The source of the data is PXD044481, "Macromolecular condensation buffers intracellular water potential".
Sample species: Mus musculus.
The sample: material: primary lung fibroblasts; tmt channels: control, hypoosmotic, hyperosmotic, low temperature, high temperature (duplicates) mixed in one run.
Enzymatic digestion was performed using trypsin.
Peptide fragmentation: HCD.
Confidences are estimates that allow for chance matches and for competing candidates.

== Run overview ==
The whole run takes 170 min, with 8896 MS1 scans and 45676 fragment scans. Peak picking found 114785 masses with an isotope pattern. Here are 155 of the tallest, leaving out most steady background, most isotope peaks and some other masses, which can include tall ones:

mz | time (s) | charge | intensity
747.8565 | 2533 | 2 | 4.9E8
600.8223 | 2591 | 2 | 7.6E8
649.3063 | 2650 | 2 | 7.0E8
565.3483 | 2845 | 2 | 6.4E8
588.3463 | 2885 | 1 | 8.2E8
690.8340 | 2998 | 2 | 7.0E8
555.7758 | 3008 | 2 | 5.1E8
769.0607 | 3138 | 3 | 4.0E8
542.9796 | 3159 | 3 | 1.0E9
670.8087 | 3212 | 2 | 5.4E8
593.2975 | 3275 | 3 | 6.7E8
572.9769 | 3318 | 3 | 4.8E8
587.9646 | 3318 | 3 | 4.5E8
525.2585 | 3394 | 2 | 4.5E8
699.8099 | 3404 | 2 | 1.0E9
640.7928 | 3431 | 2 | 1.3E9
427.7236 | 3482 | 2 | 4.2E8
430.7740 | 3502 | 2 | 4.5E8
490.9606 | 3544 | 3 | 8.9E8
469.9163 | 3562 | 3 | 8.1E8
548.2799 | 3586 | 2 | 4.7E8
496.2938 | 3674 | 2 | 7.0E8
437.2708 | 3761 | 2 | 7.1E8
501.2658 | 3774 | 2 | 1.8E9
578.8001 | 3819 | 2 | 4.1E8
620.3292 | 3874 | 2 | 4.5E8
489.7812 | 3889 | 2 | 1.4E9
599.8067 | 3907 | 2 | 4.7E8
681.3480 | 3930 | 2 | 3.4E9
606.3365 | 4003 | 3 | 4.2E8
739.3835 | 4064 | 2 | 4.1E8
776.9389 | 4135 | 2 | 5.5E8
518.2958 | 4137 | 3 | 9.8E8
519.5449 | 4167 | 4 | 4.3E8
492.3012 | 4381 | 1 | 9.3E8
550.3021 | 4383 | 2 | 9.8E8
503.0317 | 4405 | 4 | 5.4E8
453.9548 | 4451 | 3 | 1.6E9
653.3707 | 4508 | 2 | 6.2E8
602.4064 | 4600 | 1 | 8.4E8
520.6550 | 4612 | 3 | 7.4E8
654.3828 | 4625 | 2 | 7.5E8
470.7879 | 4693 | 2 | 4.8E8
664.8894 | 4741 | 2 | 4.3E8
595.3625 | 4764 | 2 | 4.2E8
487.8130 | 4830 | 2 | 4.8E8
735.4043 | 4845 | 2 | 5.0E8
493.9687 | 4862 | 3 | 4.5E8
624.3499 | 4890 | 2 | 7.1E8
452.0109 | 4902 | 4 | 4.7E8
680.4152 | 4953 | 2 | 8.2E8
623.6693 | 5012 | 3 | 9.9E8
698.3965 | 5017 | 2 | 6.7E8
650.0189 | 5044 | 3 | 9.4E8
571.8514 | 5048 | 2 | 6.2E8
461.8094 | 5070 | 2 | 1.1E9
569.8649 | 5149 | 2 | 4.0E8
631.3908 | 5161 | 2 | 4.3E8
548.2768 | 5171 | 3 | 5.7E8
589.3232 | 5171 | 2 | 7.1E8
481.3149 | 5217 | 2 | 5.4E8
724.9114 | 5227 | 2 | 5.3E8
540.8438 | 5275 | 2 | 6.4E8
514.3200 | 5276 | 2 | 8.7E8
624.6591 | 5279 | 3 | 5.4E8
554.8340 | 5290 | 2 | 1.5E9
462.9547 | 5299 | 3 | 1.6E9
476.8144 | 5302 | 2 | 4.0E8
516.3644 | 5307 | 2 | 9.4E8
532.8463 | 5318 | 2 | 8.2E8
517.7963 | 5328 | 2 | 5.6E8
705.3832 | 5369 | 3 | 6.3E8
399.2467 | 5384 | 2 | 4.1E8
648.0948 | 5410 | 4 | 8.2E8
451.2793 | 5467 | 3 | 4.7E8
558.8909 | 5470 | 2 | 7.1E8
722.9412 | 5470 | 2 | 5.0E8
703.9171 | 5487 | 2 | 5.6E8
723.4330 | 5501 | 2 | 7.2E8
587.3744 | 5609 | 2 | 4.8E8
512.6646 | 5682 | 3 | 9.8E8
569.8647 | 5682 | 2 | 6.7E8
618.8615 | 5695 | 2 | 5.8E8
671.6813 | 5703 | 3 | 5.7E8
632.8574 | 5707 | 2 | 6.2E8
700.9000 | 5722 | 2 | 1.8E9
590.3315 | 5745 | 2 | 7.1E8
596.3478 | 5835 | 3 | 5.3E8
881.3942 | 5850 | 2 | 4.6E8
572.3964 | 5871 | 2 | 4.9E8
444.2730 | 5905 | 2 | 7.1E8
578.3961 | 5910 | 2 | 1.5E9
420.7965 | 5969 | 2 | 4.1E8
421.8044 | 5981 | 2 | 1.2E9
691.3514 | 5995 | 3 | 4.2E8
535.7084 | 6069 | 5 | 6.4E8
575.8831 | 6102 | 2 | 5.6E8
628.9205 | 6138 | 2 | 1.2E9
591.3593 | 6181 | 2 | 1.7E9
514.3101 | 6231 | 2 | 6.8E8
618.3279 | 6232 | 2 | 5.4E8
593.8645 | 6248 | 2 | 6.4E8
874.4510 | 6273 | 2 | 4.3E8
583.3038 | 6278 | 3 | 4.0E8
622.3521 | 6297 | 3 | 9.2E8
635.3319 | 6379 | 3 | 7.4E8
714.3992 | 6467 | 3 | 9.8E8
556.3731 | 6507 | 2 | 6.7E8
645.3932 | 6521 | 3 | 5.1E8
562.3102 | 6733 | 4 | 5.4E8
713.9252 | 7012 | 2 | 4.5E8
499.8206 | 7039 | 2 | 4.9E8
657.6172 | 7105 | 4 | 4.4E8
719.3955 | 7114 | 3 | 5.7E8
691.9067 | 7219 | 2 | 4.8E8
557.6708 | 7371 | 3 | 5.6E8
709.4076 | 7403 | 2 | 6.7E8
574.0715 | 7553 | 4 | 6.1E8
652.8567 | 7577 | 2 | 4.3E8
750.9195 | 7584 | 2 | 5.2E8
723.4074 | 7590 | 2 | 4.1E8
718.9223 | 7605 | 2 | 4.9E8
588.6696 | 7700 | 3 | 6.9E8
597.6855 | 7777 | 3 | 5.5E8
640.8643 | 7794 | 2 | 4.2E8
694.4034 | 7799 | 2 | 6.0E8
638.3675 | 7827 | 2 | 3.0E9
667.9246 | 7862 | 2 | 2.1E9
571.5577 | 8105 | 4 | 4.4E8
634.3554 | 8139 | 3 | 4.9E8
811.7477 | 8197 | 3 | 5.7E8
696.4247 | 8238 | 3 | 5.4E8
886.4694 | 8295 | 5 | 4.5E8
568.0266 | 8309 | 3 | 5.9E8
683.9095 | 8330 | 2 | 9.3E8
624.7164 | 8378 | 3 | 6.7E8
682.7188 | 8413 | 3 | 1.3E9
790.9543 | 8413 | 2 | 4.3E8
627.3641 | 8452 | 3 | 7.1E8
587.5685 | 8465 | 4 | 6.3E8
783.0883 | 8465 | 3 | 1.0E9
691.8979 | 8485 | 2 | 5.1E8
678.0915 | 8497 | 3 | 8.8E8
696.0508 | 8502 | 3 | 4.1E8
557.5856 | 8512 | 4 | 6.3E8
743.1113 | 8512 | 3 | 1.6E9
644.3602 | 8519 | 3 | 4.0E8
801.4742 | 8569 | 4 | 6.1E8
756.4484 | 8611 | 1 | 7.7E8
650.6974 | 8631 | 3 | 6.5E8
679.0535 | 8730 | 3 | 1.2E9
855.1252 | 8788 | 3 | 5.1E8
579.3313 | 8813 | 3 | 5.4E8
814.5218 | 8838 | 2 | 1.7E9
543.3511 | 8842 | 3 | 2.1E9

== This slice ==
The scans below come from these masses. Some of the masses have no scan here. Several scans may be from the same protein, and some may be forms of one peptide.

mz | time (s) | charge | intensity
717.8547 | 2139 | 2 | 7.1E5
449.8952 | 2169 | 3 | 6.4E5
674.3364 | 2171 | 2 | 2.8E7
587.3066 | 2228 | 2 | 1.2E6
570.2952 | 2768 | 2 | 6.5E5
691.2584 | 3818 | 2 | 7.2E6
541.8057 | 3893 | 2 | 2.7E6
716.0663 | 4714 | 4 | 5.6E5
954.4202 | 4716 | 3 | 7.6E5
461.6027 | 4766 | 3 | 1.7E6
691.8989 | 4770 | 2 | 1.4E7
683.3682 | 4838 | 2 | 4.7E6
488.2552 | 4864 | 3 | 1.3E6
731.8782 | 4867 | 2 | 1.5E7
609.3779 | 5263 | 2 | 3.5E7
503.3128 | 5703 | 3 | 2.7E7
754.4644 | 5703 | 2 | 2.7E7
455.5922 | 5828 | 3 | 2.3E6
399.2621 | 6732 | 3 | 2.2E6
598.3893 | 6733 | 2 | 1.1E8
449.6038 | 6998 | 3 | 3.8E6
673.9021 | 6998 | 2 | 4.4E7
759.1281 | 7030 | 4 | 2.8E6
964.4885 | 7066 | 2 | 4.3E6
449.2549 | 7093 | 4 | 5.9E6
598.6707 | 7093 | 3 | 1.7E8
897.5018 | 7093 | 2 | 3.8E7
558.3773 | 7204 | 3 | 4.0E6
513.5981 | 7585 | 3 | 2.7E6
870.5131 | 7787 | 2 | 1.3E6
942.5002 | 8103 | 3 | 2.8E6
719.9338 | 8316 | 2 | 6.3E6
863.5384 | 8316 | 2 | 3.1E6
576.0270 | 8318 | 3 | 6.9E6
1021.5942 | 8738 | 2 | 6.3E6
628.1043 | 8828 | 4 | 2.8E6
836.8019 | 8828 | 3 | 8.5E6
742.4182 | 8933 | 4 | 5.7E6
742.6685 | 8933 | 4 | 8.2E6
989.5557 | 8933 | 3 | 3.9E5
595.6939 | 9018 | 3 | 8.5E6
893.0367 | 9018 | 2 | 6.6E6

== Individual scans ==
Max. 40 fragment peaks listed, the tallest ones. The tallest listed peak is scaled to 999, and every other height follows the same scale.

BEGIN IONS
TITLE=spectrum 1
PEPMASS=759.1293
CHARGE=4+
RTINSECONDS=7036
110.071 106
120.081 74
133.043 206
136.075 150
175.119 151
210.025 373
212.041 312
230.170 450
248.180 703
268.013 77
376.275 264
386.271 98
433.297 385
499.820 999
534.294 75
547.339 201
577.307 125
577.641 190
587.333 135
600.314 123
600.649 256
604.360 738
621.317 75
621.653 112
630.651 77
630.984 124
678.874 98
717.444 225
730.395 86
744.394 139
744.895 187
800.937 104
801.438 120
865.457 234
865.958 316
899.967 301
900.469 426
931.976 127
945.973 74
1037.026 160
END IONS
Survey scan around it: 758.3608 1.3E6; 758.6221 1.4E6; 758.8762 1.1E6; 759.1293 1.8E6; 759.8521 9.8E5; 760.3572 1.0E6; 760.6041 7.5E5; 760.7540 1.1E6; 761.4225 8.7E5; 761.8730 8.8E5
Proposed sequence: no reliable match

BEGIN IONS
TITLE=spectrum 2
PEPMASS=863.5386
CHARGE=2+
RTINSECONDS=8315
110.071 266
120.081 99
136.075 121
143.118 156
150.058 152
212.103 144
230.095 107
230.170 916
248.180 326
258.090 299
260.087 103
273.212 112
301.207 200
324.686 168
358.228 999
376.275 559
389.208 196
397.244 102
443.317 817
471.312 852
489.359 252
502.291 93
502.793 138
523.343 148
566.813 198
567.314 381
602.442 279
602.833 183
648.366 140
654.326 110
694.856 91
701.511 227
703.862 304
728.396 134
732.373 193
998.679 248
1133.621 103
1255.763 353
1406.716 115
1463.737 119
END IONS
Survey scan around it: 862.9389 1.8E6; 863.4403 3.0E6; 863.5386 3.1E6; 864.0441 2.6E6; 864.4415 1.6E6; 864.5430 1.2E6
Proposed sequence: (tmt)-AGIPC(cam)PTVVLLK(tmt) 0.99
From: Serine/threonine-protein kinase RIO3 (Riok3, Q9DBU3)
Peak annotations: 376.275 -> y(1), 489.359 -> y(2), 602.442 -> y(3), 701.511 -> y(4), 998.679 -> y(7), 1255.763 -> y(9), 301.207 -> b(1), 358.228 -> b(2), 471.312 -> b(3), 728.396 -> b(5), 273.212 -> a(1), 443.317 -> a(3), 230.095 -> internal PC(cam)-CO, 258.090 -> internal PC(cam), 397.244 -> internal PTVV, 654.326 -> internal PC(cam)PTVV, 230.170 -> intact tag

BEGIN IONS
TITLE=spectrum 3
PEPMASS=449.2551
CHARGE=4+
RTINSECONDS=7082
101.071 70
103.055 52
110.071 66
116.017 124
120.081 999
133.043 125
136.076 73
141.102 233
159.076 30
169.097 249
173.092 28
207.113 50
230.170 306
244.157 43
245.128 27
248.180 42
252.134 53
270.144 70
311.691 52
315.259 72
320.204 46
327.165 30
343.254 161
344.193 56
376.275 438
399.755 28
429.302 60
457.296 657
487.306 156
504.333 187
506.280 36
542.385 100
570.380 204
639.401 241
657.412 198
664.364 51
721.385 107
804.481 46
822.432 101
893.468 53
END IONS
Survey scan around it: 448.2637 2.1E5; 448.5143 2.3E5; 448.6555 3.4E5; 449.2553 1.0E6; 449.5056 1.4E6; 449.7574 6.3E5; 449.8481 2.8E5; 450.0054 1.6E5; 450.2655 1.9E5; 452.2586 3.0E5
Proposed sequence: (tmt)-LNISFPATGC(cam)QK(tmt) 0.99
From: Small ribosomal subunit protein eS6 (Rps6, P62754)
Peak annotations: 376.275 -> y(1), 504.333 -> y(2), 664.364 -> y(3), 721.385 -> y(4), 822.432 -> y(5), 893.468 -> y(6), 343.254 -> b(1), 457.296 -> b(2), 570.380 -> b(3), 657.412 -> b(4), 804.481 -> b(5), 487.306 -> y(2)-NH3, 244.157 -> y(2)-NH3²⁺, 639.401 -> b(4)-H2O, 315.259 -> a(1), 429.302 -> a(2), 542.385 -> a(3), 141.102 -> internal PA-CO, 159.076 -> internal TG, 169.097 -> internal PA, 173.092 -> internal AT, 245.128 -> internal FP, 252.134 -> internal PAT-H2O, 270.144 -> internal PAT, 327.165 -> internal PATG, 101.071 -> imm. Q, 120.081 -> imm. F, 133.043 -> imm. C(cam), 230.170 -> intact tag

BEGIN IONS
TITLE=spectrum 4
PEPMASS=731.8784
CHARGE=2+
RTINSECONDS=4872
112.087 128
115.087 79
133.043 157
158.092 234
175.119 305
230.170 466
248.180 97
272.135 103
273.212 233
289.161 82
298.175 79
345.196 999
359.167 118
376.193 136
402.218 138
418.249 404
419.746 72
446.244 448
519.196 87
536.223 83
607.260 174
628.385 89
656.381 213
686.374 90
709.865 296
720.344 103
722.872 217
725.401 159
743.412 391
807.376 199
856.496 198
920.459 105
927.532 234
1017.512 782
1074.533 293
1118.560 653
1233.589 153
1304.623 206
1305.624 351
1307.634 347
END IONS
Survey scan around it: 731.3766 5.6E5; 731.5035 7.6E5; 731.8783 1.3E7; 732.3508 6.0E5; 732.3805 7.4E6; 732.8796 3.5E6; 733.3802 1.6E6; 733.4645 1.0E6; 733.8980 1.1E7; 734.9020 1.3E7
Proposed sequence: (tmt)-DTPLSLAC(cam)SGGR 0.99
From: Ankyrin repeat domain-containing protein 17 (Ankrd17, Q99NH0)
Peak annotations: 175.119 -> y(1), 289.161 -> y(3), 376.193 -> y(4), 536.223 -> y(5), 607.260 -> y(6), 720.344 -> y(7), 807.376 -> y(8), 920.459 -> y(9), 1017.512 -> y(10), 1118.560 -> y(11), 345.196 -> b(1), 446.244 -> b(2), 656.381 -> b(4), 743.412 -> b(5), 856.496 -> b(6), 927.532 -> b(7), 158.092 -> y(1)-NH3, 272.135 -> y(3)-NH3, 359.167 -> y(4)-NH3, 519.196 -> y(5)-NH3, 725.401 -> b(5)-H2O, 418.249 -> a(2), 628.385 -> a(4), 722.872 -> precursor-H2O²⁺, 298.175 -> internal PLS, 112.087 -> imm. R-NH3, 133.043 -> imm. C(cam), 230.170 -> intact tag

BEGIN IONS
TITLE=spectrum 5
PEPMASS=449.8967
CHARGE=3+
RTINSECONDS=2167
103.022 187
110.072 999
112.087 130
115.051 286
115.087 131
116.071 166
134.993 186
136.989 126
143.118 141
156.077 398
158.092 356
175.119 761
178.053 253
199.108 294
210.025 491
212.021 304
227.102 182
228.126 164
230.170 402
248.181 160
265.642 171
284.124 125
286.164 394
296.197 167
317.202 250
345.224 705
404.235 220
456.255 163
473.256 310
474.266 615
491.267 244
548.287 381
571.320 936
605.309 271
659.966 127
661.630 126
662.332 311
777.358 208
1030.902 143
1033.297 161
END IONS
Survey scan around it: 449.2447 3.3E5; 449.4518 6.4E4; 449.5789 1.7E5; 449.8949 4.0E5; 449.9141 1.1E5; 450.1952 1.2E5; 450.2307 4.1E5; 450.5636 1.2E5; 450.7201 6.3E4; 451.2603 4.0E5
Proposed sequence: (tmt)-SSSGGGDPEGLR 0.99
From: Monofunctional C1-tetrahydrofolate synthase, mitochondrial (Mthfd1l, Q3V3R1)
Peak annotations: 175.119 -> y(1), 345.224 -> y(3), 474.266 -> y(4), 571.320 -> y(5), 286.164 -> y(5)²⁺, 317.202 -> b(1), 404.235 -> b(2), 491.267 -> b(3), 548.287 -> b(4), 605.309 -> b(5), 662.332 -> b(6), 777.358 -> b(7), 158.092 -> y(1)-NH3, 456.255 -> y(4)-H2O, 473.256 -> b(3)-H2O, 115.051 -> internal GG, 199.108 -> internal PE-CO, 227.102 -> internal PE, 284.124 -> internal PEG, 112.087 -> imm. R-NH3, 230.170 -> intact tag

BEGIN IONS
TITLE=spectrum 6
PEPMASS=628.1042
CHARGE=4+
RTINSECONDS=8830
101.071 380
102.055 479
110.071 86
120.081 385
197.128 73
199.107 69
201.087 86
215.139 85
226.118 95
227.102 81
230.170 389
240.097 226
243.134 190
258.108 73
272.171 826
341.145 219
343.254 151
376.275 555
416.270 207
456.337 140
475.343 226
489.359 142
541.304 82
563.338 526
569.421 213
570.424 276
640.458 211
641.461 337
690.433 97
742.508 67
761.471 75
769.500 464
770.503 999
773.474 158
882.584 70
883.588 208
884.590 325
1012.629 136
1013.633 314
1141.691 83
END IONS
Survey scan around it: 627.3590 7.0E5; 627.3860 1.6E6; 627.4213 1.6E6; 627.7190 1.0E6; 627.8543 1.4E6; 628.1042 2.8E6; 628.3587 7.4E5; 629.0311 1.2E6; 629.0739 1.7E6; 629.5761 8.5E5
Proposed sequence: (tmt)-SVFPLPEPQDFFLASQVK(tmt) selected as M+2 0.90
From: Formin-1 (Fmn1, Q05860)
Peak annotations: 376.275 -> y(1), 475.343 -> y(2), 690.433 -> y(4), 761.471 -> y(5), 416.270 -> b(2), 563.338 -> b(3), 773.474 -> b(5), 341.145 -> internal PQD, 101.071 -> imm. Q, 102.055 -> imm. E, 120.081 -> imm. F, 230.170 -> intact tag

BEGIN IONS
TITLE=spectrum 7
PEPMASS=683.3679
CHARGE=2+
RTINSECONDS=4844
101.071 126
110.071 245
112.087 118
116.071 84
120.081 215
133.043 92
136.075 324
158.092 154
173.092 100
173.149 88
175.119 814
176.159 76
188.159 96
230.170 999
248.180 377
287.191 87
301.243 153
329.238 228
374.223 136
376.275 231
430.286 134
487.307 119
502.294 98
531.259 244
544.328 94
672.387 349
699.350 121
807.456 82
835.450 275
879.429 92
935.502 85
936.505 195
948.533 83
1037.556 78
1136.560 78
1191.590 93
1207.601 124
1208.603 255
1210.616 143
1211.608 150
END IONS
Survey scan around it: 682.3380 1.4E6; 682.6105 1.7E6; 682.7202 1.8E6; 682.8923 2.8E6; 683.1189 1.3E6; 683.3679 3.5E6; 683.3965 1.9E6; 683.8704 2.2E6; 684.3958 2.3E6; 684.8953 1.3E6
Proposed sequence: (tmt)-GSIGQYIQDR 0.99
From: Ubiquitin carboxyl-terminal hydrolase CYLD (Cyld, Q80TQ2)
Peak annotations: 175.119 -> y(1), 879.429 -> y(7), 287.191 -> b(1), 374.223 -> b(2), 487.307 -> b(3), 544.328 -> b(4), 672.387 -> b(5), 835.450 -> b(6), 948.533 -> b(7), 158.092 -> y(1)-NH3, 807.456 -> a(6), 101.071 -> imm. Q, 112.087 -> imm. R-NH3, 136.075 -> imm. Y, 230.170 -> intact tag

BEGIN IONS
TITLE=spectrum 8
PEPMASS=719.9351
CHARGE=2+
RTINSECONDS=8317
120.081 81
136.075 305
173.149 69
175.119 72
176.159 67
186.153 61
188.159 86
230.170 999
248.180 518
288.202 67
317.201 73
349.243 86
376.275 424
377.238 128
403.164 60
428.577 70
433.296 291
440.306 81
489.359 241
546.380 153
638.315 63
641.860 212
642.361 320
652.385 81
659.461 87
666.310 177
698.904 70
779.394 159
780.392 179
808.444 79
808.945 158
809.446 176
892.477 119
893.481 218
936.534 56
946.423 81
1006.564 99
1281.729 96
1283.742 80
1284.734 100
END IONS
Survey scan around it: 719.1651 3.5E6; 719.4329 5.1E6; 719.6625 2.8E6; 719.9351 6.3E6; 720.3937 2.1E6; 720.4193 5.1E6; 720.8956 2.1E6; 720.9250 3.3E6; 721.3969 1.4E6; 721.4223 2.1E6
Proposed sequence: (tmt)-FC(cam)ELLIGK(tmt) selected as M+1 0.99
From: Ankyrin repeat domain-containing protein 17 (Ankrd17, Q99NH0)
Peak annotations: 376.275 -> y(1), 433.296 -> y(2), 546.380 -> y(3), 659.461 -> y(4), 377.238 -> b(1), 666.310 -> b(3), 779.394 -> b(4), 892.477 -> b(5), 349.243 -> a(1), 638.315 -> a(3), 403.164 -> internal C(cam)EL, 120.081 -> imm. F, 230.170 -> intact tag, 780.392 -> b(4) M+1, 893.481 -> b(5) M+1

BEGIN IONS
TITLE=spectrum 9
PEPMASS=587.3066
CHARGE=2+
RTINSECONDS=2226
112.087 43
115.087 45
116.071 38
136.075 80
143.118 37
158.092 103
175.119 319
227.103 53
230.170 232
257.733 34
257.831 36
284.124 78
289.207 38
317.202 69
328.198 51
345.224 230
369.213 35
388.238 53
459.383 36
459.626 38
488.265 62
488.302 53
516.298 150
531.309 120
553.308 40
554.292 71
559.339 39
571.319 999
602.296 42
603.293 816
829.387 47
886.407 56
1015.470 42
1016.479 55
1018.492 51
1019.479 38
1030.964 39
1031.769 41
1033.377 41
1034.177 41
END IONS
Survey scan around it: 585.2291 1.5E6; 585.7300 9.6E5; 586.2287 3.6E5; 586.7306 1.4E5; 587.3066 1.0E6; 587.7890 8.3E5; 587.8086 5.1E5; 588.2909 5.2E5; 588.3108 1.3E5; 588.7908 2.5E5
Against scan 5, the neutral mass is about 174.07 Da lighter. The peaks in common include scan 5's b(1), y(1), y(3) and y(5). Shifted by that mass: that scan's b(6) to 488.265 (b(4) here), b(7) to 603.293 (b(5) here).
Proposed sequence: (tmt)-SGGGDPEGLR 0.99
From: Monofunctional C1-tetrahydrofolate synthase, mitochondrial (Mthfd1l, Q3V3R1)
Peak annotations: 175.119 -> y(1), 345.224 -> y(3), 571.319 -> y(5), 317.202 -> b(1), 488.265 -> b(4), 603.293 -> b(5), 829.387 -> b(7), 886.407 -> b(8), 158.092 -> y(1)-NH3, 328.198 -> y(3)-NH3, 553.308 -> y(5)-H2O, 554.292 -> y(5)-NH3, 289.207 -> a(1), 227.103 -> internal PE, 284.124 -> internal PEG, 112.087 -> imm. R-NH3, 230.170 -> intact tag

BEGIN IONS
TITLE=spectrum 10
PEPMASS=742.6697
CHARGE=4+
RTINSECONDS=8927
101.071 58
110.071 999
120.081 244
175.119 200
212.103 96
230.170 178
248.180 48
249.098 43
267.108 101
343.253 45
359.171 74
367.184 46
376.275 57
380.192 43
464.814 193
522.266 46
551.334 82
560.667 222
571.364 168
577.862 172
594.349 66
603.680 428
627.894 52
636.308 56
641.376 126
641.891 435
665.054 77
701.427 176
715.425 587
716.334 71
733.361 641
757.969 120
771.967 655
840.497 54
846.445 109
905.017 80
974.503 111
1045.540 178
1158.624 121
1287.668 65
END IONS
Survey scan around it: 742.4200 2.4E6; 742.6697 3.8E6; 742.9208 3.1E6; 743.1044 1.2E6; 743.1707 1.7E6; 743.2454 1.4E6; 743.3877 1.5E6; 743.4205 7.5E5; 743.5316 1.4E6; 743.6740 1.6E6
Proposed sequence: (tmt)-LLDK(tmt)PEQFLHELAQIPNFAER selected as M+1 0.99
From: Formin-1 (Fmn1, Q05860)
Peak annotations: 175.119 -> y(1), 522.266 -> y(4), 636.308 -> y(5), 733.361 -> y(6), 367.184 -> y(6)²⁺, 846.445 -> y(7), 974.503 -> y(8), 1045.540 -> y(9), 1158.624 -> y(10), 1287.668 -> y(11), 343.253 -> b(1), 571.364 -> b(3), 464.814 -> b(4)²⁺, 577.862 -> b(6)²⁺, 641.891 -> b(7)²⁺, 715.425 -> b(8)²⁺, 771.967 -> b(9)²⁺, 840.497 -> b(10)²⁺, 560.667 -> b(10)³⁺, 905.017 -> b(11)²⁺, 603.680 -> b(11)³⁺, 641.376 -> b(12)³⁺, 665.054 -> b(13)³⁺, 716.334 -> y(6)-NH3, 212.103 -> internal PN, 249.098 -> internal HE-H2O, 267.108 -> internal HE, 359.171 -> internal PNF, 380.192 -> internal LHE, 101.071 -> imm. Q, 110.071 -> imm. H, 120.081 -> imm. F, 230.170 -> intact tag

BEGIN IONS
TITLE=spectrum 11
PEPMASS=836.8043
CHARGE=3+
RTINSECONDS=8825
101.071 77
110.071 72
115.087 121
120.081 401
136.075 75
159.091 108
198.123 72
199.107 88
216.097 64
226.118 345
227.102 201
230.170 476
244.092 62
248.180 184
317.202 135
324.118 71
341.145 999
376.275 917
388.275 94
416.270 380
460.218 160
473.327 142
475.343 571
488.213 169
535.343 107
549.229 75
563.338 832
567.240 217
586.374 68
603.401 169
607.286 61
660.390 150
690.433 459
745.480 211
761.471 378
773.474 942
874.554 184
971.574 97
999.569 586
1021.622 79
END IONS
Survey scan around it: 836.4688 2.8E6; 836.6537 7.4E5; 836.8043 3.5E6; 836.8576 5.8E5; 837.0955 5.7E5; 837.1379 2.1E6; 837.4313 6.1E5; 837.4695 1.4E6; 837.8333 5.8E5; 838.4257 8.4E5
Proposed sequence: (tmt)-SVFPLPEPQDFFLASQVK(tmt) selected as M+1 0.99
From: Formin-1 (Fmn1, Q05860)
Peak annotations: 376.275 -> y(1), 475.343 -> y(2), 603.401 -> y(3), 690.433 -> y(4), 761.471 -> y(5), 874.554 -> y(6), 1021.622 -> y(7), 317.202 -> b(1), 416.270 -> b(2), 563.338 -> b(3), 660.390 -> b(4), 773.474 -> b(5), 999.569 -> b(7), 586.374 -> y(3)-NH3, 388.275 -> a(2), 535.343 -> a(3), 745.480 -> a(5), 971.574 -> a(7), 198.123 -> internal PQ-CO, 199.107 -> internal PE-CO, 216.097 -> internal SQ, 226.118 -> internal PQ, 227.102 -> internal PE, 244.092 -> internal QD, 341.145 -> internal PQD, 488.213 -> internal PQDF, 567.240 -> internal PEPQD, 101.071 -> imm. Q, 120.081 -> imm. F, 230.170 -> intact tag

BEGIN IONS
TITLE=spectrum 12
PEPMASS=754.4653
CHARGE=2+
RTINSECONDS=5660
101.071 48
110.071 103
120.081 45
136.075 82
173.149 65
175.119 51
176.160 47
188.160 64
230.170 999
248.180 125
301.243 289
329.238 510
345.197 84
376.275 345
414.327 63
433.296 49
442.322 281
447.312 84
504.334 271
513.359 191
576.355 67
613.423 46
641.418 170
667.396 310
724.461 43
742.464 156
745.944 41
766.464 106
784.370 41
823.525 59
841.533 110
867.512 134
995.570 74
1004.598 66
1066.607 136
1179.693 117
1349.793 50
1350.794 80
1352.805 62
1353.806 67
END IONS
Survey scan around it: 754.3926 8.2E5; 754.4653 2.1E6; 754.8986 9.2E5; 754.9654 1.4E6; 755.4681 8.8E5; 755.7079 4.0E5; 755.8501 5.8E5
Proposed sequence: (tmt)-VIAQTVYGAK(tmt) 0.99
From: Monofunctional C1-tetrahydrofolate synthase, mitochondrial (Mthfd1l, Q3V3R1)
Peak annotations: 376.275 -> y(1), 447.312 -> y(2), 504.334 -> y(3), 667.396 -> y(4), 766.464 -> y(5), 867.512 -> y(6), 995.570 -> y(7), 1066.607 -> y(8), 1179.693 -> y(9), 329.238 -> b(1), 442.322 -> b(2), 513.359 -> b(3), 641.418 -> b(4), 742.464 -> b(5), 841.533 -> b(6), 1004.598 -> b(7), 724.461 -> b(5)-H2O, 823.525 -> b(6)-H2O, 301.243 -> a(1), 414.327 -> a(2), 613.423 -> a(4), 101.071 -> imm. Q, 136.075 -> imm. Y, 230.170 -> intact tag

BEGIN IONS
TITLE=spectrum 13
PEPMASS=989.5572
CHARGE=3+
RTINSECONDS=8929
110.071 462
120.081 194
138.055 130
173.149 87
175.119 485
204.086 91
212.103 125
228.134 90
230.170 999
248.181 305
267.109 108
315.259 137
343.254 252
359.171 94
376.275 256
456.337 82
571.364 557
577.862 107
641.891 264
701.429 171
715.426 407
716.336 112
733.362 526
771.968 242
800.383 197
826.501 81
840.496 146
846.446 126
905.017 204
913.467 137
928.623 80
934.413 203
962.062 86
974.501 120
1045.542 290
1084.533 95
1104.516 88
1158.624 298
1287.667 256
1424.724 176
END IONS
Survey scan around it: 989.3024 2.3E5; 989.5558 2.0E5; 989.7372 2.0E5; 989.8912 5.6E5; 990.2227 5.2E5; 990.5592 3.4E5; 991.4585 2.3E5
Proposed sequence: (tmt)-LLDK(tmt)PEQFLHELAQIPNFAER 0.99
From: Formin-1 (Fmn1, Q05860)
Peak annotations: 175.119 -> y(1), 733.362 -> y(6), 846.446 -> y(7), 974.501 -> y(8), 1045.542 -> y(9), 1158.624 -> y(10), 1287.667 -> y(11), 1424.724 -> y(12), 343.254 -> b(1), 456.337 -> b(2), 571.364 -> b(3), 928.623 -> b(4), 577.862 -> b(6)²⁺, 641.891 -> b(7)²⁺, 715.426 -> b(8)²⁺, 771.968 -> b(9)²⁺, 840.496 -> b(10)²⁺, 905.017 -> b(11)²⁺, 716.336 -> y(6)-NH3, 315.259 -> a(1), 212.103 -> internal PN, 267.109 -> internal HE, 359.171 -> internal PNF, 110.071 -> imm. H, 120.081 -> imm. F, 230.170 -> intact tag

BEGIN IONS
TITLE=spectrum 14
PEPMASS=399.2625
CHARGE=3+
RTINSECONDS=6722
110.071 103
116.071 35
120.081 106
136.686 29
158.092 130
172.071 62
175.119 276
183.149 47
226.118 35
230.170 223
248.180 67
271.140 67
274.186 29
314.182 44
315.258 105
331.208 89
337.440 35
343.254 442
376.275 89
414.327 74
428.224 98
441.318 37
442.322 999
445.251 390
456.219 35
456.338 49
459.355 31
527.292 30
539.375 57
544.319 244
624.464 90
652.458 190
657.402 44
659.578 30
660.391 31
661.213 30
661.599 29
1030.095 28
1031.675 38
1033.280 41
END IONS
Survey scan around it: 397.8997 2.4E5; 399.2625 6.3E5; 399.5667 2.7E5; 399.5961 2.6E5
Proposed sequence: (tmt)-LVPLVNGVR 0.99
From: Monofunctional C1-tetrahydrofolate synthase, mitochondrial (Mthfd1l, Q3V3R1)
Peak annotations: 175.119 -> y(1), 274.186 -> y(2), 331.208 -> y(3), 445.251 -> y(4), 544.319 -> y(5), 657.402 -> y(6), 343.254 -> b(1), 442.322 -> b(2), 539.375 -> b(3), 652.458 -> b(4), 158.092 -> y(1)-NH3, 314.182 -> y(3)-NH3, 428.224 -> y(4)-NH3, 527.292 -> y(5)-NH3, 315.258 -> a(1), 414.327 -> a(2), 624.464 -> a(4), 172.071 -> internal NG, 271.140 -> internal VNG, 230.170 -> intact tag

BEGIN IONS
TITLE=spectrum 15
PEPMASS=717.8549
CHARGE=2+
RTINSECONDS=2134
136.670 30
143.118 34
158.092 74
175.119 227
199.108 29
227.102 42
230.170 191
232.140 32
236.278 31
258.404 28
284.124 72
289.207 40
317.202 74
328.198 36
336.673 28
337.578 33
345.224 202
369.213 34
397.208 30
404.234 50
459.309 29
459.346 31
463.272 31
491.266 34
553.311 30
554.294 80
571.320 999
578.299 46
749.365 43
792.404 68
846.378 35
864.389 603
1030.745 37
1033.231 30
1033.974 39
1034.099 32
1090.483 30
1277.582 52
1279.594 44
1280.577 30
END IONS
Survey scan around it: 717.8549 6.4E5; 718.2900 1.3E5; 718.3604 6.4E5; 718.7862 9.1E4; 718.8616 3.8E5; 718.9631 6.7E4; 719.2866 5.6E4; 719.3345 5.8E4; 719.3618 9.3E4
Compared with scan 5, the neutral mass is about 87.03 Da heavier. The peaks in common include scan 5's b(1), b(2), b(3), y(1), y(3) and y(5). Shifted by that mass: that scan's b(6) to 749.365 (b(7) here), b(7) to 864.389 (b(8) here).
Proposed sequence: (tmt)-SSSSGGGDPEGLR 0.99
From: Monofunctional C1-tetrahydrofolate synthase, mitochondrial (Mthfd1l, Q3V3R1)
Peak annotations: 175.119 -> y(1), 345.224 -> y(3), 571.320 -> y(5), 317.202 -> b(1), 404.234 -> b(2), 491.266 -> b(3), 578.299 -> b(4), 749.365 -> b(7), 864.389 -> b(8), 1090.483 -> b(10), 158.092 -> y(1)-NH3, 328.198 -> y(3)-NH3, 553.311 -> y(5)-H2O, 554.294 -> y(5)-NH3, 846.378 -> b(8)-H2O, 289.207 -> a(1), 463.272 -> a(3), 199.108 -> internal PE-CO, 227.102 -> internal PE, 284.124 -> internal PEG, 397.208 -> internal PEGL, 230.170 -> intact tag

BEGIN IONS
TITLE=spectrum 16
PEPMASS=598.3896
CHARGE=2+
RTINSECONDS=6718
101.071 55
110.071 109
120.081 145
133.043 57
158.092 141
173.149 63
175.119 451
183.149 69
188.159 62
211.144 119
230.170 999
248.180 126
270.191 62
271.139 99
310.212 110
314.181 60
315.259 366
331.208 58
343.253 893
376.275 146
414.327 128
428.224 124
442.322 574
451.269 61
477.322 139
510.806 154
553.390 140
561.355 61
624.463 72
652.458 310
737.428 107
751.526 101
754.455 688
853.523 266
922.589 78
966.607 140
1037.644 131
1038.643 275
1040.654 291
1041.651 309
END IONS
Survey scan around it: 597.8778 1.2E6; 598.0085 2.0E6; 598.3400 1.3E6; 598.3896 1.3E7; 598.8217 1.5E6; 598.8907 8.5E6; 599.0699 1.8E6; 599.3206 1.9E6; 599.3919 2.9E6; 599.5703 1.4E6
Same neutral mass as scan 14, at another charge and at about the same time. The peaks in common include scan 14's b(1), b(2), b(4), y(1) and y(3).
Proposed sequence: (tmt)-LVPLVNGVR 0.99
From: Monofunctional C1-tetrahydrofolate synthase, mitochondrial (Mthfd1l, Q3V3R1)
Peak annotations: 175.119 -> y(1), 331.208 -> y(3), 754.455 -> y(7), 853.523 -> y(8), 343.253 -> b(1), 442.322 -> b(2), 652.458 -> b(4), 751.526 -> b(5), 922.589 -> b(7), 158.092 -> y(1)-NH3, 314.181 -> y(3)-NH3, 428.224 -> y(4)-NH3, 737.428 -> y(7)-NH3, 315.259 -> a(1), 414.327 -> a(2), 624.463 -> a(4), 183.149 -> internal PL-CO, 211.144 -> internal PL, 271.139 -> internal VNG, 310.212 -> internal VPL, 230.170 -> intact tag

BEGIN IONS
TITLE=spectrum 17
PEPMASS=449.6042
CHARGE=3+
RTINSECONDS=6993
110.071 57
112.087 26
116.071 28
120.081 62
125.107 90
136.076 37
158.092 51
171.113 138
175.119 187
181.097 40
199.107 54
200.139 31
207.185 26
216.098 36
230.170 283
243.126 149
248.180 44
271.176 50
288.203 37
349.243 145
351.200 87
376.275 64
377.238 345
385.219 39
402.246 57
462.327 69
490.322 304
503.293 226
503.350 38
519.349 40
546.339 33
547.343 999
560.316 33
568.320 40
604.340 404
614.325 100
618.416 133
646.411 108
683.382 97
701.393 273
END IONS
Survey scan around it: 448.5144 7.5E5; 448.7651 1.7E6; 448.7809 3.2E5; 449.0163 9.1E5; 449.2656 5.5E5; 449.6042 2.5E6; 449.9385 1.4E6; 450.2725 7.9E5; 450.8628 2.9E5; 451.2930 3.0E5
Proposed sequence: (tmt)-FLGVPTTNLR 0.99
From: Steryl-sulfatase (Sts, P50427)
Peak annotations: 175.119 -> y(1), 288.203 -> y(2), 402.246 -> y(3), 503.293 -> y(4), 604.340 -> y(5), 701.393 -> y(6), 351.200 -> y(6)²⁺, 377.238 -> b(1), 490.322 -> b(2), 547.343 -> b(3), 646.411 -> b(4), 158.092 -> y(1)-NH3, 271.176 -> y(2)-NH3, 385.219 -> y(3)-NH3, 683.382 -> y(6)-H2O, 349.243 -> a(1), 462.327 -> a(2), 519.349 -> a(3), 618.416 -> a(4), 171.113 -> internal LG, 181.097 -> internal PT-H2O, 199.107 -> internal PT, 216.098 -> internal TN, 112.087 -> imm. R-NH3, 120.081 -> imm. F, 230.170 -> intact tag

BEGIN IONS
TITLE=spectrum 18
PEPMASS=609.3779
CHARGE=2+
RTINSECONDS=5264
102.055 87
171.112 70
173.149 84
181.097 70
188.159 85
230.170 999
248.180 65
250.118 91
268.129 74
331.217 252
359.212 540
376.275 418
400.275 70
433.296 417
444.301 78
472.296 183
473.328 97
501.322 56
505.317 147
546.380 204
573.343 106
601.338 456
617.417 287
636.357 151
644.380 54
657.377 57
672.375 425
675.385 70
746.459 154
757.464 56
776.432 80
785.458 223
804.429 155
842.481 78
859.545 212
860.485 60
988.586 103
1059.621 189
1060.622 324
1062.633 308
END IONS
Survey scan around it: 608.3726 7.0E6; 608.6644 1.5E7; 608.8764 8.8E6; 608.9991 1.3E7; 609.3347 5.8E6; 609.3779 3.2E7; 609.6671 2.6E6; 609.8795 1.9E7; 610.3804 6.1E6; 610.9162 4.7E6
Proposed sequence: (tmt)-EIEAIGK(tmt) 0.80; alternatively (tmt)-ELEALGK(tmt) 0.20
From: SEC14 domain and spectrin repeat-containing protein 1 (Sestd1, Q80UK0) (or a close relative)
Peak annotations, taking the likeliest candidate: 376.275 -> y(1), 433.296 -> y(2), 546.380 -> y(3), 617.417 -> y(4), 746.459 -> y(5), 859.545 -> y(6), 359.212 -> b(1), 472.296 -> b(2), 601.338 -> b(3), 672.375 -> b(4), 785.458 -> b(5), 842.481 -> b(6), 331.217 -> a(1), 444.301 -> a(2), 573.343 -> a(3), 644.380 -> a(4), 757.464 -> a(5), 171.112 -> internal IG, 102.055 -> imm. E, 230.170 -> intact tag
Likely interfering peptide: (tmt)-GLTSSEPTSVMEK(tmt) (3+, m/z 608.66): 400.275 -> b(2), 501.322 -> b(3), 505.317 -> y(2), 636.357 -> y(3), 675.385 -> b(5), 804.429 -> b(6)

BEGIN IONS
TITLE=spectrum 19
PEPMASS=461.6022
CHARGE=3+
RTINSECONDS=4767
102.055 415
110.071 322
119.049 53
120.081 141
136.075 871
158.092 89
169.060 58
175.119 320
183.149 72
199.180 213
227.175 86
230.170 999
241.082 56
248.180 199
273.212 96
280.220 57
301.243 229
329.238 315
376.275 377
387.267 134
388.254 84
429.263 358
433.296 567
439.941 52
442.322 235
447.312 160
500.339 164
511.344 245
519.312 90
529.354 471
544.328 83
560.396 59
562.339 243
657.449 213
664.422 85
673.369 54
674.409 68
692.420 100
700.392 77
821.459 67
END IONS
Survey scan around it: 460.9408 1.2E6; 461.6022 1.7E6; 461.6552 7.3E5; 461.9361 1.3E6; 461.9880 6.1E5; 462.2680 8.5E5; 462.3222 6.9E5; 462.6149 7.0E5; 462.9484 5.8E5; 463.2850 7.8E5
Proposed sequence: (tmt)-VISYEEGK(tmt) 0.99
From: GTP-binding protein Rheb (Rheb, Q921J2)
Peak annotations: 376.275 -> y(1), 433.296 -> y(2), 562.339 -> y(3), 329.238 -> b(1), 442.322 -> b(2), 529.354 -> b(3), 692.420 -> b(4), 821.459 -> b(5), 544.328 -> y(3)-H2O, 673.369 -> y(4)-H2O, 511.344 -> b(3)-H2O, 674.409 -> b(4)-H2O, 301.243 -> a(1), 664.422 -> a(4), 102.055 -> imm. E, 136.075 -> imm. Y, 230.170 -> intact tag

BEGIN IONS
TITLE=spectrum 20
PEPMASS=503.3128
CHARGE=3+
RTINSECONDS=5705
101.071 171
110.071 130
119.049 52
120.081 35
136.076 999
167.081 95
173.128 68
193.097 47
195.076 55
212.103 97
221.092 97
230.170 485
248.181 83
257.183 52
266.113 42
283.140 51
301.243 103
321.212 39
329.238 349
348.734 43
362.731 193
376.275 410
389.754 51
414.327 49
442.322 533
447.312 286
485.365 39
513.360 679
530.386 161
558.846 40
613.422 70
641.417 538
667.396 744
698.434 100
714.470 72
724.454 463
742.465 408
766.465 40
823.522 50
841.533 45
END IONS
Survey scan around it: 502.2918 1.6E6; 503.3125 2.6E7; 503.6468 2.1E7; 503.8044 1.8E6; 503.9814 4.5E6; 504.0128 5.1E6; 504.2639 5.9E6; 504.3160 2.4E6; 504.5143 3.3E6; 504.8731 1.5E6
Same neutral mass as scan 12, in a different charge state. Recurring here: that scan's b(3), b(4), b(5), b(6), y(1), y(2), y(4) and y(5).
Proposed sequence: (tmt)-VIAQTVYGAK(tmt) 0.99
From: Monofunctional C1-tetrahydrofolate synthase, mitochondrial (Mthfd1l, Q3V3R1)
Peak annotations: 376.275 -> y(1), 447.312 -> y(2), 667.396 -> y(4), 766.465 -> y(5), 329.238 -> b(1), 442.322 -> b(2), 513.360 -> b(3), 641.417 -> b(4), 742.465 -> b(5), 841.533 -> b(6), 724.454 -> b(5)-H2O, 823.522 -> b(6)-H2O, 301.243 -> a(1), 414.327 -> a(2), 485.365 -> a(3), 613.422 -> a(4), 714.470 -> a(5), 193.097 -> internal YG-CO, 221.092 -> internal YG, 101.071 -> imm. Q, 136.076 -> imm. Y, 230.170 -> intact tag

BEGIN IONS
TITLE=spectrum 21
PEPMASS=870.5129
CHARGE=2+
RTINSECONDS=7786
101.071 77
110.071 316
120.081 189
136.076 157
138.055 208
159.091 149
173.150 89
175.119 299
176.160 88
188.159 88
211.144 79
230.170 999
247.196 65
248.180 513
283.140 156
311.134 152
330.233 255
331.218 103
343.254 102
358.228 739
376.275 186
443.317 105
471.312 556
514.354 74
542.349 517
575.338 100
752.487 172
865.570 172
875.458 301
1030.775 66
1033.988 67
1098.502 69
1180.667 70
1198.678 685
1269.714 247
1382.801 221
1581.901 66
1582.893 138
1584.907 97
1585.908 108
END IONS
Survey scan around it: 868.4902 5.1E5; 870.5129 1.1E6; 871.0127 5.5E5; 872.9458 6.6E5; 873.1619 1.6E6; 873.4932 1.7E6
Proposed sequence: (tmt)-QLAPLLPSLASSASR 0.90
From: Heterogeneous nuclear ribonucleoprotein D-like (Hnrnpdl, D3YTQ3)
Peak annotations: 175.119 -> y(1), 875.458 -> y(9), 1198.678 -> y(12), 1269.714 -> y(13), 1382.801 -> y(14), 358.228 -> b(1), 471.312 -> b(2), 542.349 -> b(3), 752.487 -> b(5), 865.570 -> b(6), 1180.667 -> y(12)-H2O, 330.233 -> a(1), 443.317 -> a(2), 514.354 -> a(3), 211.144 -> internal PL, 101.071 -> imm. Q, 230.170 -> intact tag

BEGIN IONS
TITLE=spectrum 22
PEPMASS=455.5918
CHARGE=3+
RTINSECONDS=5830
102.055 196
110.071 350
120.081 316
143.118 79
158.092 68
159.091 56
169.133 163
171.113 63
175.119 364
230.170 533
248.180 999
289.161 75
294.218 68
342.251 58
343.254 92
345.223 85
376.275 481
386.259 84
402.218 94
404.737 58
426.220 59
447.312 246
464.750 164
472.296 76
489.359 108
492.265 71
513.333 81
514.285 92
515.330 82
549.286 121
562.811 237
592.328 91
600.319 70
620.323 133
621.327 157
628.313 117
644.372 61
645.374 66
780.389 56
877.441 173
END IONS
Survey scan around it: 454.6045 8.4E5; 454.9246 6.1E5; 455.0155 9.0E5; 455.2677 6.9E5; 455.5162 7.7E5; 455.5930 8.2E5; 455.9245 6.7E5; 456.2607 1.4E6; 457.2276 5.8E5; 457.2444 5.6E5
Proposed sequence: (tmt)-FDGAVEAVAVR selected as M+2 0.99
From: Mannosyl-oligosaccharide 1,2-alpha-mannosidase IB (Man1a2, P39098)
Peak annotations: 175.119 -> y(1), 345.223 -> y(3), 515.330 -> y(5), 644.372 -> y(6), 492.265 -> b(2), 549.286 -> b(3), 620.323 -> b(4), 158.092 -> y(1)-NH3, 592.328 -> a(4), 102.055 -> imm. E, 120.081 -> imm. F, 230.170 -> intact tag, 621.327 -> b(4) M+1, 645.374 -> y(6) M+1

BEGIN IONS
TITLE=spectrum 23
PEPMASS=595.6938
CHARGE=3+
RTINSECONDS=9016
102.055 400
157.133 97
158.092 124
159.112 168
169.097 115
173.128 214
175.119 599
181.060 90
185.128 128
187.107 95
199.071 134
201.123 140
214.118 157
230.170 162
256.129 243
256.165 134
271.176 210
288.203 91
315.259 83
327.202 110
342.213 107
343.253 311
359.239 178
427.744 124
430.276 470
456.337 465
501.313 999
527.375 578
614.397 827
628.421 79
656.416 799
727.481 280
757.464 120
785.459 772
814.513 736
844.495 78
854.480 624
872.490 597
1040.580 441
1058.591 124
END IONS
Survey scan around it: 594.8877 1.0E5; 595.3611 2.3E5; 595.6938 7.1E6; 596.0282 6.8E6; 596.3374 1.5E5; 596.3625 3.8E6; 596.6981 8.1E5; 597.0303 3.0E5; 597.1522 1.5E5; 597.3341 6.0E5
Proposed sequence: (tmt)-LIAEESVSLLAAALR 0.99
From: Monofunctional C1-tetrahydrofolate synthase, mitochondrial (Mthfd1l, Q3V3R1)
Peak annotations: 175.119 -> y(1), 288.203 -> y(2), 359.239 -> y(3), 430.276 -> y(4), 501.313 -> y(5), 614.397 -> y(6), 727.481 -> y(7), 814.513 -> y(8), 343.253 -> b(1), 456.337 -> b(2), 527.375 -> b(3), 656.416 -> b(4), 785.459 -> b(5), 872.490 -> b(6), 1058.591 -> b(8), 158.092 -> y(1)-NH3, 271.176 -> y(2)-NH3, 342.213 -> y(3)-NH3, 854.480 -> b(6)-H2O, 1040.580 -> b(8)-H2O, 315.259 -> a(1), 628.421 -> a(4), 757.464 -> a(5), 844.495 -> a(6), 157.133 -> internal IA-CO, 159.112 -> internal SV-CO, 169.097 -> internal SV-H2O, 173.128 -> internal SL-CO, 185.128 -> internal IA, 187.107 -> internal SV, 201.123 -> internal SL, 214.118 -> internal AAA, 256.165 -> internal LAA, 327.202 -> internal LAAA, 102.055 -> imm. E, 230.170 -> intact tag

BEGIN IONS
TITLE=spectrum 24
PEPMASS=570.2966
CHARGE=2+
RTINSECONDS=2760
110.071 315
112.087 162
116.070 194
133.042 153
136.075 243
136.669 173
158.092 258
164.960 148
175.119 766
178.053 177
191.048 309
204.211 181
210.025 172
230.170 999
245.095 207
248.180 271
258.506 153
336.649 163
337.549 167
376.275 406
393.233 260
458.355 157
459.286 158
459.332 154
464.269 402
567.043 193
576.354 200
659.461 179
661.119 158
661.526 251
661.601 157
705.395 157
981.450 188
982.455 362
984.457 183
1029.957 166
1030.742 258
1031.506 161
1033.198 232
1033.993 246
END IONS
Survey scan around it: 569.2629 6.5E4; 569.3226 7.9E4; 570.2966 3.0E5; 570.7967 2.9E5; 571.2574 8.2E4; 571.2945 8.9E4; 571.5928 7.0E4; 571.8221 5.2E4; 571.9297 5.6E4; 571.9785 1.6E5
Proposed sequence: (tmt)-YAINNC(cam)R 0.35
From: HECT-type E3 ubiquitin transferase (Herc1, E9PZP8), if the peptide is right
Peak annotations: 175.119 -> y(1), 393.233 -> b(1), 464.269 -> b(2), 158.092 -> y(1)-NH3, 112.087 -> imm. R-NH3, 133.042 -> imm. C(cam), 136.075 -> imm. Y, 230.170 -> intact tag

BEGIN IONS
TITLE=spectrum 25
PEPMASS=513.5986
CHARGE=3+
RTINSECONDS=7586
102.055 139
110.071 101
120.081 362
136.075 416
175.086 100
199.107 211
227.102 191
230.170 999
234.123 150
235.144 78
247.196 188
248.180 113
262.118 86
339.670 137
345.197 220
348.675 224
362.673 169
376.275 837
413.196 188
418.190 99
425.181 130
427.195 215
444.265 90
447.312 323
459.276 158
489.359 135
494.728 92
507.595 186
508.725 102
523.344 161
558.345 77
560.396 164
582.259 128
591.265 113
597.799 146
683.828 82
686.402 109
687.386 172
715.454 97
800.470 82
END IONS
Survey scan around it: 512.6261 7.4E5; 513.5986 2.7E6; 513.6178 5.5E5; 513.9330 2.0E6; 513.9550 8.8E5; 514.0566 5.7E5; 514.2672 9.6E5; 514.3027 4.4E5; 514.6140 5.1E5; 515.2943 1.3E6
Proposed sequence: unknown

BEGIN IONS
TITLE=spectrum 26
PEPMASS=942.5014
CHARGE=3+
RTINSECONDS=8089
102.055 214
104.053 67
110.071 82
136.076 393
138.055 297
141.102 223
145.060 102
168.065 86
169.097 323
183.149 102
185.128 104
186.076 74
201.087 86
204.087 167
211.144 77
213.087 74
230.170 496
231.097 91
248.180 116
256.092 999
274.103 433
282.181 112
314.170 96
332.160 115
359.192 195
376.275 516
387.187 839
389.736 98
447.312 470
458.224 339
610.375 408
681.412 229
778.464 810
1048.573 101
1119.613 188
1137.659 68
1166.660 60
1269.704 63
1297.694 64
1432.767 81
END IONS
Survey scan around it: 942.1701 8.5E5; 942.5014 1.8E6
Proposed sequence: no reliable match

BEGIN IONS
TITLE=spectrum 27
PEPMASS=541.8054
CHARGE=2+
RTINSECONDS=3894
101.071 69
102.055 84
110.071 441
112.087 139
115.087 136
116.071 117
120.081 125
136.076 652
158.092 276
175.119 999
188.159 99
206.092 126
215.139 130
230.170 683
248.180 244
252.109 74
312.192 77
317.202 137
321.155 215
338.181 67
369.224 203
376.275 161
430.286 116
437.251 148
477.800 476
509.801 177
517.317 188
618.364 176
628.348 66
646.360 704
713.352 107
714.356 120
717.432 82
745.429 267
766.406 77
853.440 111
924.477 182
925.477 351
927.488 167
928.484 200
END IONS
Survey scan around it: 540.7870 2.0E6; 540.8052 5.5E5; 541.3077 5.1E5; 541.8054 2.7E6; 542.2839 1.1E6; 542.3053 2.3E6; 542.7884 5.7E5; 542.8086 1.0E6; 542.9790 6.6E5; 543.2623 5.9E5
Proposed sequence: (tmt)-SLSEVYR 0.99
From: HECT-type E3 ubiquitin transferase (Herc1, E9PZP8)
Peak annotations: 175.119 -> y(1), 338.181 -> y(2), 437.251 -> y(3), 766.406 -> y(6), 317.202 -> b(1), 430.286 -> b(2), 517.317 -> b(3), 646.360 -> b(4), 745.429 -> b(5), 158.092 -> y(1)-NH3, 321.155 -> y(2)-NH3, 628.348 -> b(4)-H2O, 618.364 -> a(4), 717.432 -> a(5), 102.055 -> imm. E, 112.087 -> imm. R-NH3, 136.076 -> imm. Y, 230.170 -> intact tag

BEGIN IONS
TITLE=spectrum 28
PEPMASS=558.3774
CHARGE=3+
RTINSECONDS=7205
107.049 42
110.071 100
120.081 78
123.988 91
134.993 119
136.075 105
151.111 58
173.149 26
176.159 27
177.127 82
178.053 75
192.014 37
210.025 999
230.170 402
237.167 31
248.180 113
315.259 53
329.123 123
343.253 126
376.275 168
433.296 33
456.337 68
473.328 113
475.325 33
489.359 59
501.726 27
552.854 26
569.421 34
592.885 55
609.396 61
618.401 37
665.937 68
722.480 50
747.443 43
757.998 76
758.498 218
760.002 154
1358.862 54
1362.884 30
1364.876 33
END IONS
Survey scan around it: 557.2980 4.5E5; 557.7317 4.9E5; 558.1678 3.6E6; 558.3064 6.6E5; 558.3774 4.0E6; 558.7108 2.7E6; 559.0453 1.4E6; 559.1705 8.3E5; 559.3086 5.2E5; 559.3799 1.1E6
Proposed sequence: (tmt)-LILK(tmt)EELK(tmt) 0.99
From: Pentatricopeptide repeat-containing protein 2, mitochondrial (Ptcd2, Q8R3K3)
Peak annotations: 376.275 -> y(1), 489.359 -> y(2), 618.401 -> y(3), 747.443 -> y(4), 552.854 -> y(5)²⁺, 609.396 -> y(6)²⁺, 665.937 -> y(7)²⁺, 343.253 -> b(1), 456.337 -> b(2), 569.421 -> b(3), 592.885 -> b(6)²⁺, 315.259 -> a(1), 230.170 -> intact tag

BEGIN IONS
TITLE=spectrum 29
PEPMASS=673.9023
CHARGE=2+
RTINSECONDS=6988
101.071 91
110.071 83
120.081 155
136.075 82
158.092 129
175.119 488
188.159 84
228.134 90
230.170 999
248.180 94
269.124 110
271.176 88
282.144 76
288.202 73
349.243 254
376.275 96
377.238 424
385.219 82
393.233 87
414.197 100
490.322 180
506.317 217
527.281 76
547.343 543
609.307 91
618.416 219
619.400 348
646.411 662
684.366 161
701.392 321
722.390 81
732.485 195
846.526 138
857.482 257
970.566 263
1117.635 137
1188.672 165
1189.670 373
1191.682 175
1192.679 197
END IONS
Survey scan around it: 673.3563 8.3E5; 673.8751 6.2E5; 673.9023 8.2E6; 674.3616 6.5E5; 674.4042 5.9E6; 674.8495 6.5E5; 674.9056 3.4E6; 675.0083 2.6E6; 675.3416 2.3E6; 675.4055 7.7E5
Same neutral mass as scan 17, in a different charge state and at about the same time. Recurring here: scan 17's b(1), b(2), b(3), b(4), y(1), y(2) and y(6).
Proposed sequence: (tmt)-FLGVPTTNLR 0.99
From: Steryl-sulfatase (Sts, P50427)
Peak annotations: 175.119 -> y(1), 288.202 -> y(2), 701.392 -> y(6), 857.482 -> y(8), 970.566 -> y(9), 377.238 -> b(1), 490.322 -> b(2), 547.343 -> b(3), 646.411 -> b(4), 158.092 -> y(1)-NH3, 271.176 -> y(2)-NH3, 385.219 -> y(3)-NH3, 684.366 -> y(6)-NH3, 349.243 -> a(1), 618.416 -> a(4), 228.134 -> internal NL, 414.197 -> internal PTTN, 527.281 -> internal PTTNL, 120.081 -> imm. F, 230.170 -> intact tag

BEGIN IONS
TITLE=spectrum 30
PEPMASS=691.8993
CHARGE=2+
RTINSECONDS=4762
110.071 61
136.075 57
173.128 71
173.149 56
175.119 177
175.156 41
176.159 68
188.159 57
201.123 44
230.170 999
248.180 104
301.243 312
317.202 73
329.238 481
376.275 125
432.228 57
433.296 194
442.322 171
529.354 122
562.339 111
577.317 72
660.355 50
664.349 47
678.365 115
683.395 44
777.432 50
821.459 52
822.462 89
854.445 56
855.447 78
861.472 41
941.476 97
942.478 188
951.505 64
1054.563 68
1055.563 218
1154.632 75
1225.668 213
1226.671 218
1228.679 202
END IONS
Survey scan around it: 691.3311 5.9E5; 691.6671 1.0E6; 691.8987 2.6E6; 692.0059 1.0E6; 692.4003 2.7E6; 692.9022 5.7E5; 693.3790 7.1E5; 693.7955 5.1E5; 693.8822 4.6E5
Same neutral mass as scan 19, in a different charge state and at about the same time. Recurring here: that scan's b(1), b(2), b(3), b(5), y(1), y(2) and y(3).
Proposed sequence: (tmt)-VISYEEGK(tmt) 0.99
From: GTP-binding protein Rheb (Rheb, Q921J2)
Peak annotations: 376.275 -> y(1), 433.296 -> y(2), 562.339 -> y(3), 854.445 -> y(5), 941.476 -> y(6), 1054.563 -> y(7), 329.238 -> b(1), 442.322 -> b(2), 529.354 -> b(3), 821.459 -> b(5), 301.243 -> a(1), 136.075 -> imm. Y, 230.170 -> intact tag

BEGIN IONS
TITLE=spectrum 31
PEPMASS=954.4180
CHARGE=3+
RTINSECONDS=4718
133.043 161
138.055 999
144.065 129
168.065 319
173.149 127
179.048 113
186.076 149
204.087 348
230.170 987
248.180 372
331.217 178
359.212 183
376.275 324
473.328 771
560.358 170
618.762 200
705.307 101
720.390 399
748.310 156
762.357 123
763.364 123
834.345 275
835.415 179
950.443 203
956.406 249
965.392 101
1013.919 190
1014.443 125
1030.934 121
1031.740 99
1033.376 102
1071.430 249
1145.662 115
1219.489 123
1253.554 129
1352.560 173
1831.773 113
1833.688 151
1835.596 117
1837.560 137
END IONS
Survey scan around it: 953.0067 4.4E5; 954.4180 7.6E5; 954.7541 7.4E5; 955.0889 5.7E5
Proposed sequence: (tmt)-EGC(cam)EEMRDVC(cam)ISTDDDC(cam)SPK(tmt) 0.99
From: Formin-1 (Fmn1, Q05860)
Peak annotations: 376.275 -> y(1), 473.328 -> y(2), 560.358 -> y(3), 720.390 -> y(4), 835.415 -> y(5), 950.443 -> y(6), 1253.554 -> y(9), 359.212 -> b(1), 705.307 -> b(4), 834.345 -> b(5), 965.392 -> b(6), 618.762 -> b(8)²⁺, 748.310 -> b(10)²⁺, 956.406 -> b(14)²⁺, 1013.919 -> b(15)²⁺, 1071.430 -> b(16)²⁺, 1219.489 -> b(8)-NH3, 331.217 -> a(1), 133.043 -> imm. C(cam), 230.170 -> intact tag

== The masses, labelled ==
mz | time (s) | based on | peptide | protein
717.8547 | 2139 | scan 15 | (tmt)-SSSSGGGDPEGLR | Mthfd1l
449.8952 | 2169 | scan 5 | (tmt)-SSSGGGDPEGLR | Mthfd1l
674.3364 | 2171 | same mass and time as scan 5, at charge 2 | (tmt)-SSSGGGDPEGLR | Mthfd1l
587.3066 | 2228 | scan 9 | (tmt)-SGGGDPEGLR | Mthfd1l
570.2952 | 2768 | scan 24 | (tmt)-YAINNC(cam)R (only a guess) | Herc1, if the peptide is right
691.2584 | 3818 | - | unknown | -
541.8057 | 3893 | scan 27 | (tmt)-SLSEVYR | Herc1
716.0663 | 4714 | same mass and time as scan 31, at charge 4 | (tmt)-EGC(cam)EEMRDVC(cam)ISTDDDC(cam)SPK(tmt) | Fmn1
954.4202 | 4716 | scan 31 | (tmt)-EGC(cam)EEMRDVC(cam)ISTDDDC(cam)SPK(tmt) | Fmn1
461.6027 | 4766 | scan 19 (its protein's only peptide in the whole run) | (tmt)-VISYEEGK(tmt) | Rheb (rests on one peptide)
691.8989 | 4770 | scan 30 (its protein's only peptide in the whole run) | (tmt)-VISYEEGK(tmt) | Rheb (rests on one peptide)
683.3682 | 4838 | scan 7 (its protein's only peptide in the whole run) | (tmt)-GSIGQYIQDR | Cyld (rests on one peptide)
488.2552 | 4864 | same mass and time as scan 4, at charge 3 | (tmt)-DTPLSLAC(cam)SGGR | Ankrd17
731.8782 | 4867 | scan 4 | (tmt)-DTPLSLAC(cam)SGGR | Ankrd17
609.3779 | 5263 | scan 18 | (tmt)-EIEAIGK(tmt) (I or L uncertain) | Sestd1 (or a close relative)
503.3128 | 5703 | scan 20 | (tmt)-VIAQTVYGAK(tmt) | Mthfd1l
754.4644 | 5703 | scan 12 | (tmt)-VIAQTVYGAK(tmt) | Mthfd1l
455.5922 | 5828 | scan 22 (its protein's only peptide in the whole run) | (tmt)-FDGAVEAVAVR selected as M+2 | Man1a2 (rests on one peptide)
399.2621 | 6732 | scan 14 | (tmt)-LVPLVNGVR | Mthfd1l
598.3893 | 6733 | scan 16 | (tmt)-LVPLVNGVR | Mthfd1l
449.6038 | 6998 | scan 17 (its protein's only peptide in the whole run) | (tmt)-FLGVPTTNLR | Sts (rests on one peptide)
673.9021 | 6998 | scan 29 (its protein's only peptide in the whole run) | (tmt)-FLGVPTTNLR | Sts (rests on one peptide)
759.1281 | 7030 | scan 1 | unknown | -
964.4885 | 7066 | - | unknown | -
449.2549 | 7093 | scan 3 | (tmt)-LNISFPATGC(cam)QK(tmt) | Rps6
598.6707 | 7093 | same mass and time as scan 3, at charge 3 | (tmt)-LNISFPATGC(cam)QK(tmt) | Rps6
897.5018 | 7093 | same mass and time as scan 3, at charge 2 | (tmt)-LNISFPATGC(cam)QK(tmt) | Rps6
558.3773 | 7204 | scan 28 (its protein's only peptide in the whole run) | (tmt)-LILK(tmt)EELK(tmt) | Ptcd2 (rests on one peptide)
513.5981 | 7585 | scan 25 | unknown | -
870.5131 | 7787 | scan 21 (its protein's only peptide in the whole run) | (tmt)-QLAPLLPSLASSASR | Hnrnpdl (rests on one peptide)
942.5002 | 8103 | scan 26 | unknown | -
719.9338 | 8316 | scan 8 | (tmt)-FC(cam)ELLIGK(tmt) selected as M+1 | Ankrd17
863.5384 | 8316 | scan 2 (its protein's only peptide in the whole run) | (tmt)-AGIPC(cam)PTVVLLK(tmt) | Riok3 (rests on one peptide)
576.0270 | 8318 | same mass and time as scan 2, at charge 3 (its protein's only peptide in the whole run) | (tmt)-AGIPC(cam)PTVVLLK(tmt) | Riok3 (rests on one peptide)
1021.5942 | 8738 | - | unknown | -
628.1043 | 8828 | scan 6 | (tmt)-SVFPLPEPQDFFLASQVK(tmt) selected as M+2 | Fmn1
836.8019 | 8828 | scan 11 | (tmt)-SVFPLPEPQDFFLASQVK(tmt) selected as M+1 | Fmn1
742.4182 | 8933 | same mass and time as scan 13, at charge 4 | (tmt)-LLDK(tmt)PEQFLHELAQIPNFAER | Fmn1
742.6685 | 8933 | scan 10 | (tmt)-LLDK(tmt)PEQFLHELAQIPNFAER selected as M+1 | Fmn1
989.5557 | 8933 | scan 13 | (tmt)-LLDK(tmt)PEQFLHELAQIPNFAER | Fmn1
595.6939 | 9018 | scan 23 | (tmt)-LIAEESVSLLAAALR | Mthfd1l
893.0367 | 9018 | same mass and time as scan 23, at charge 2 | (tmt)-LIAEESVSLLAAALR | Mthfd1l

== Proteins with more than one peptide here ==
- Scans 4 and 8: 2 peptides of Ankyrin repeat domain-containing protein 17 (Ankrd17, Q99NH0). These scans cover residues 1147-1158 and 1331-1338 of its 2603 residues.
- Scans 5, 9, 12, 14, 15, 16, 20 and 23: 6 peptides of Monofunctional C1-tetrahydrofolate synthase, mitochondrial (Mthfd1l, Q3V3R1). These scans cover residues 35-47, 311-325, 521-529 and 870-879 of its 977 residues.
- Scans 6, 10, 11, 13 and 31: 3 peptides of Formin-1 (Fmn1, Q05860). These scans cover residues 780-799, 1131-1151 and 1292-1309 of its 1466 residues.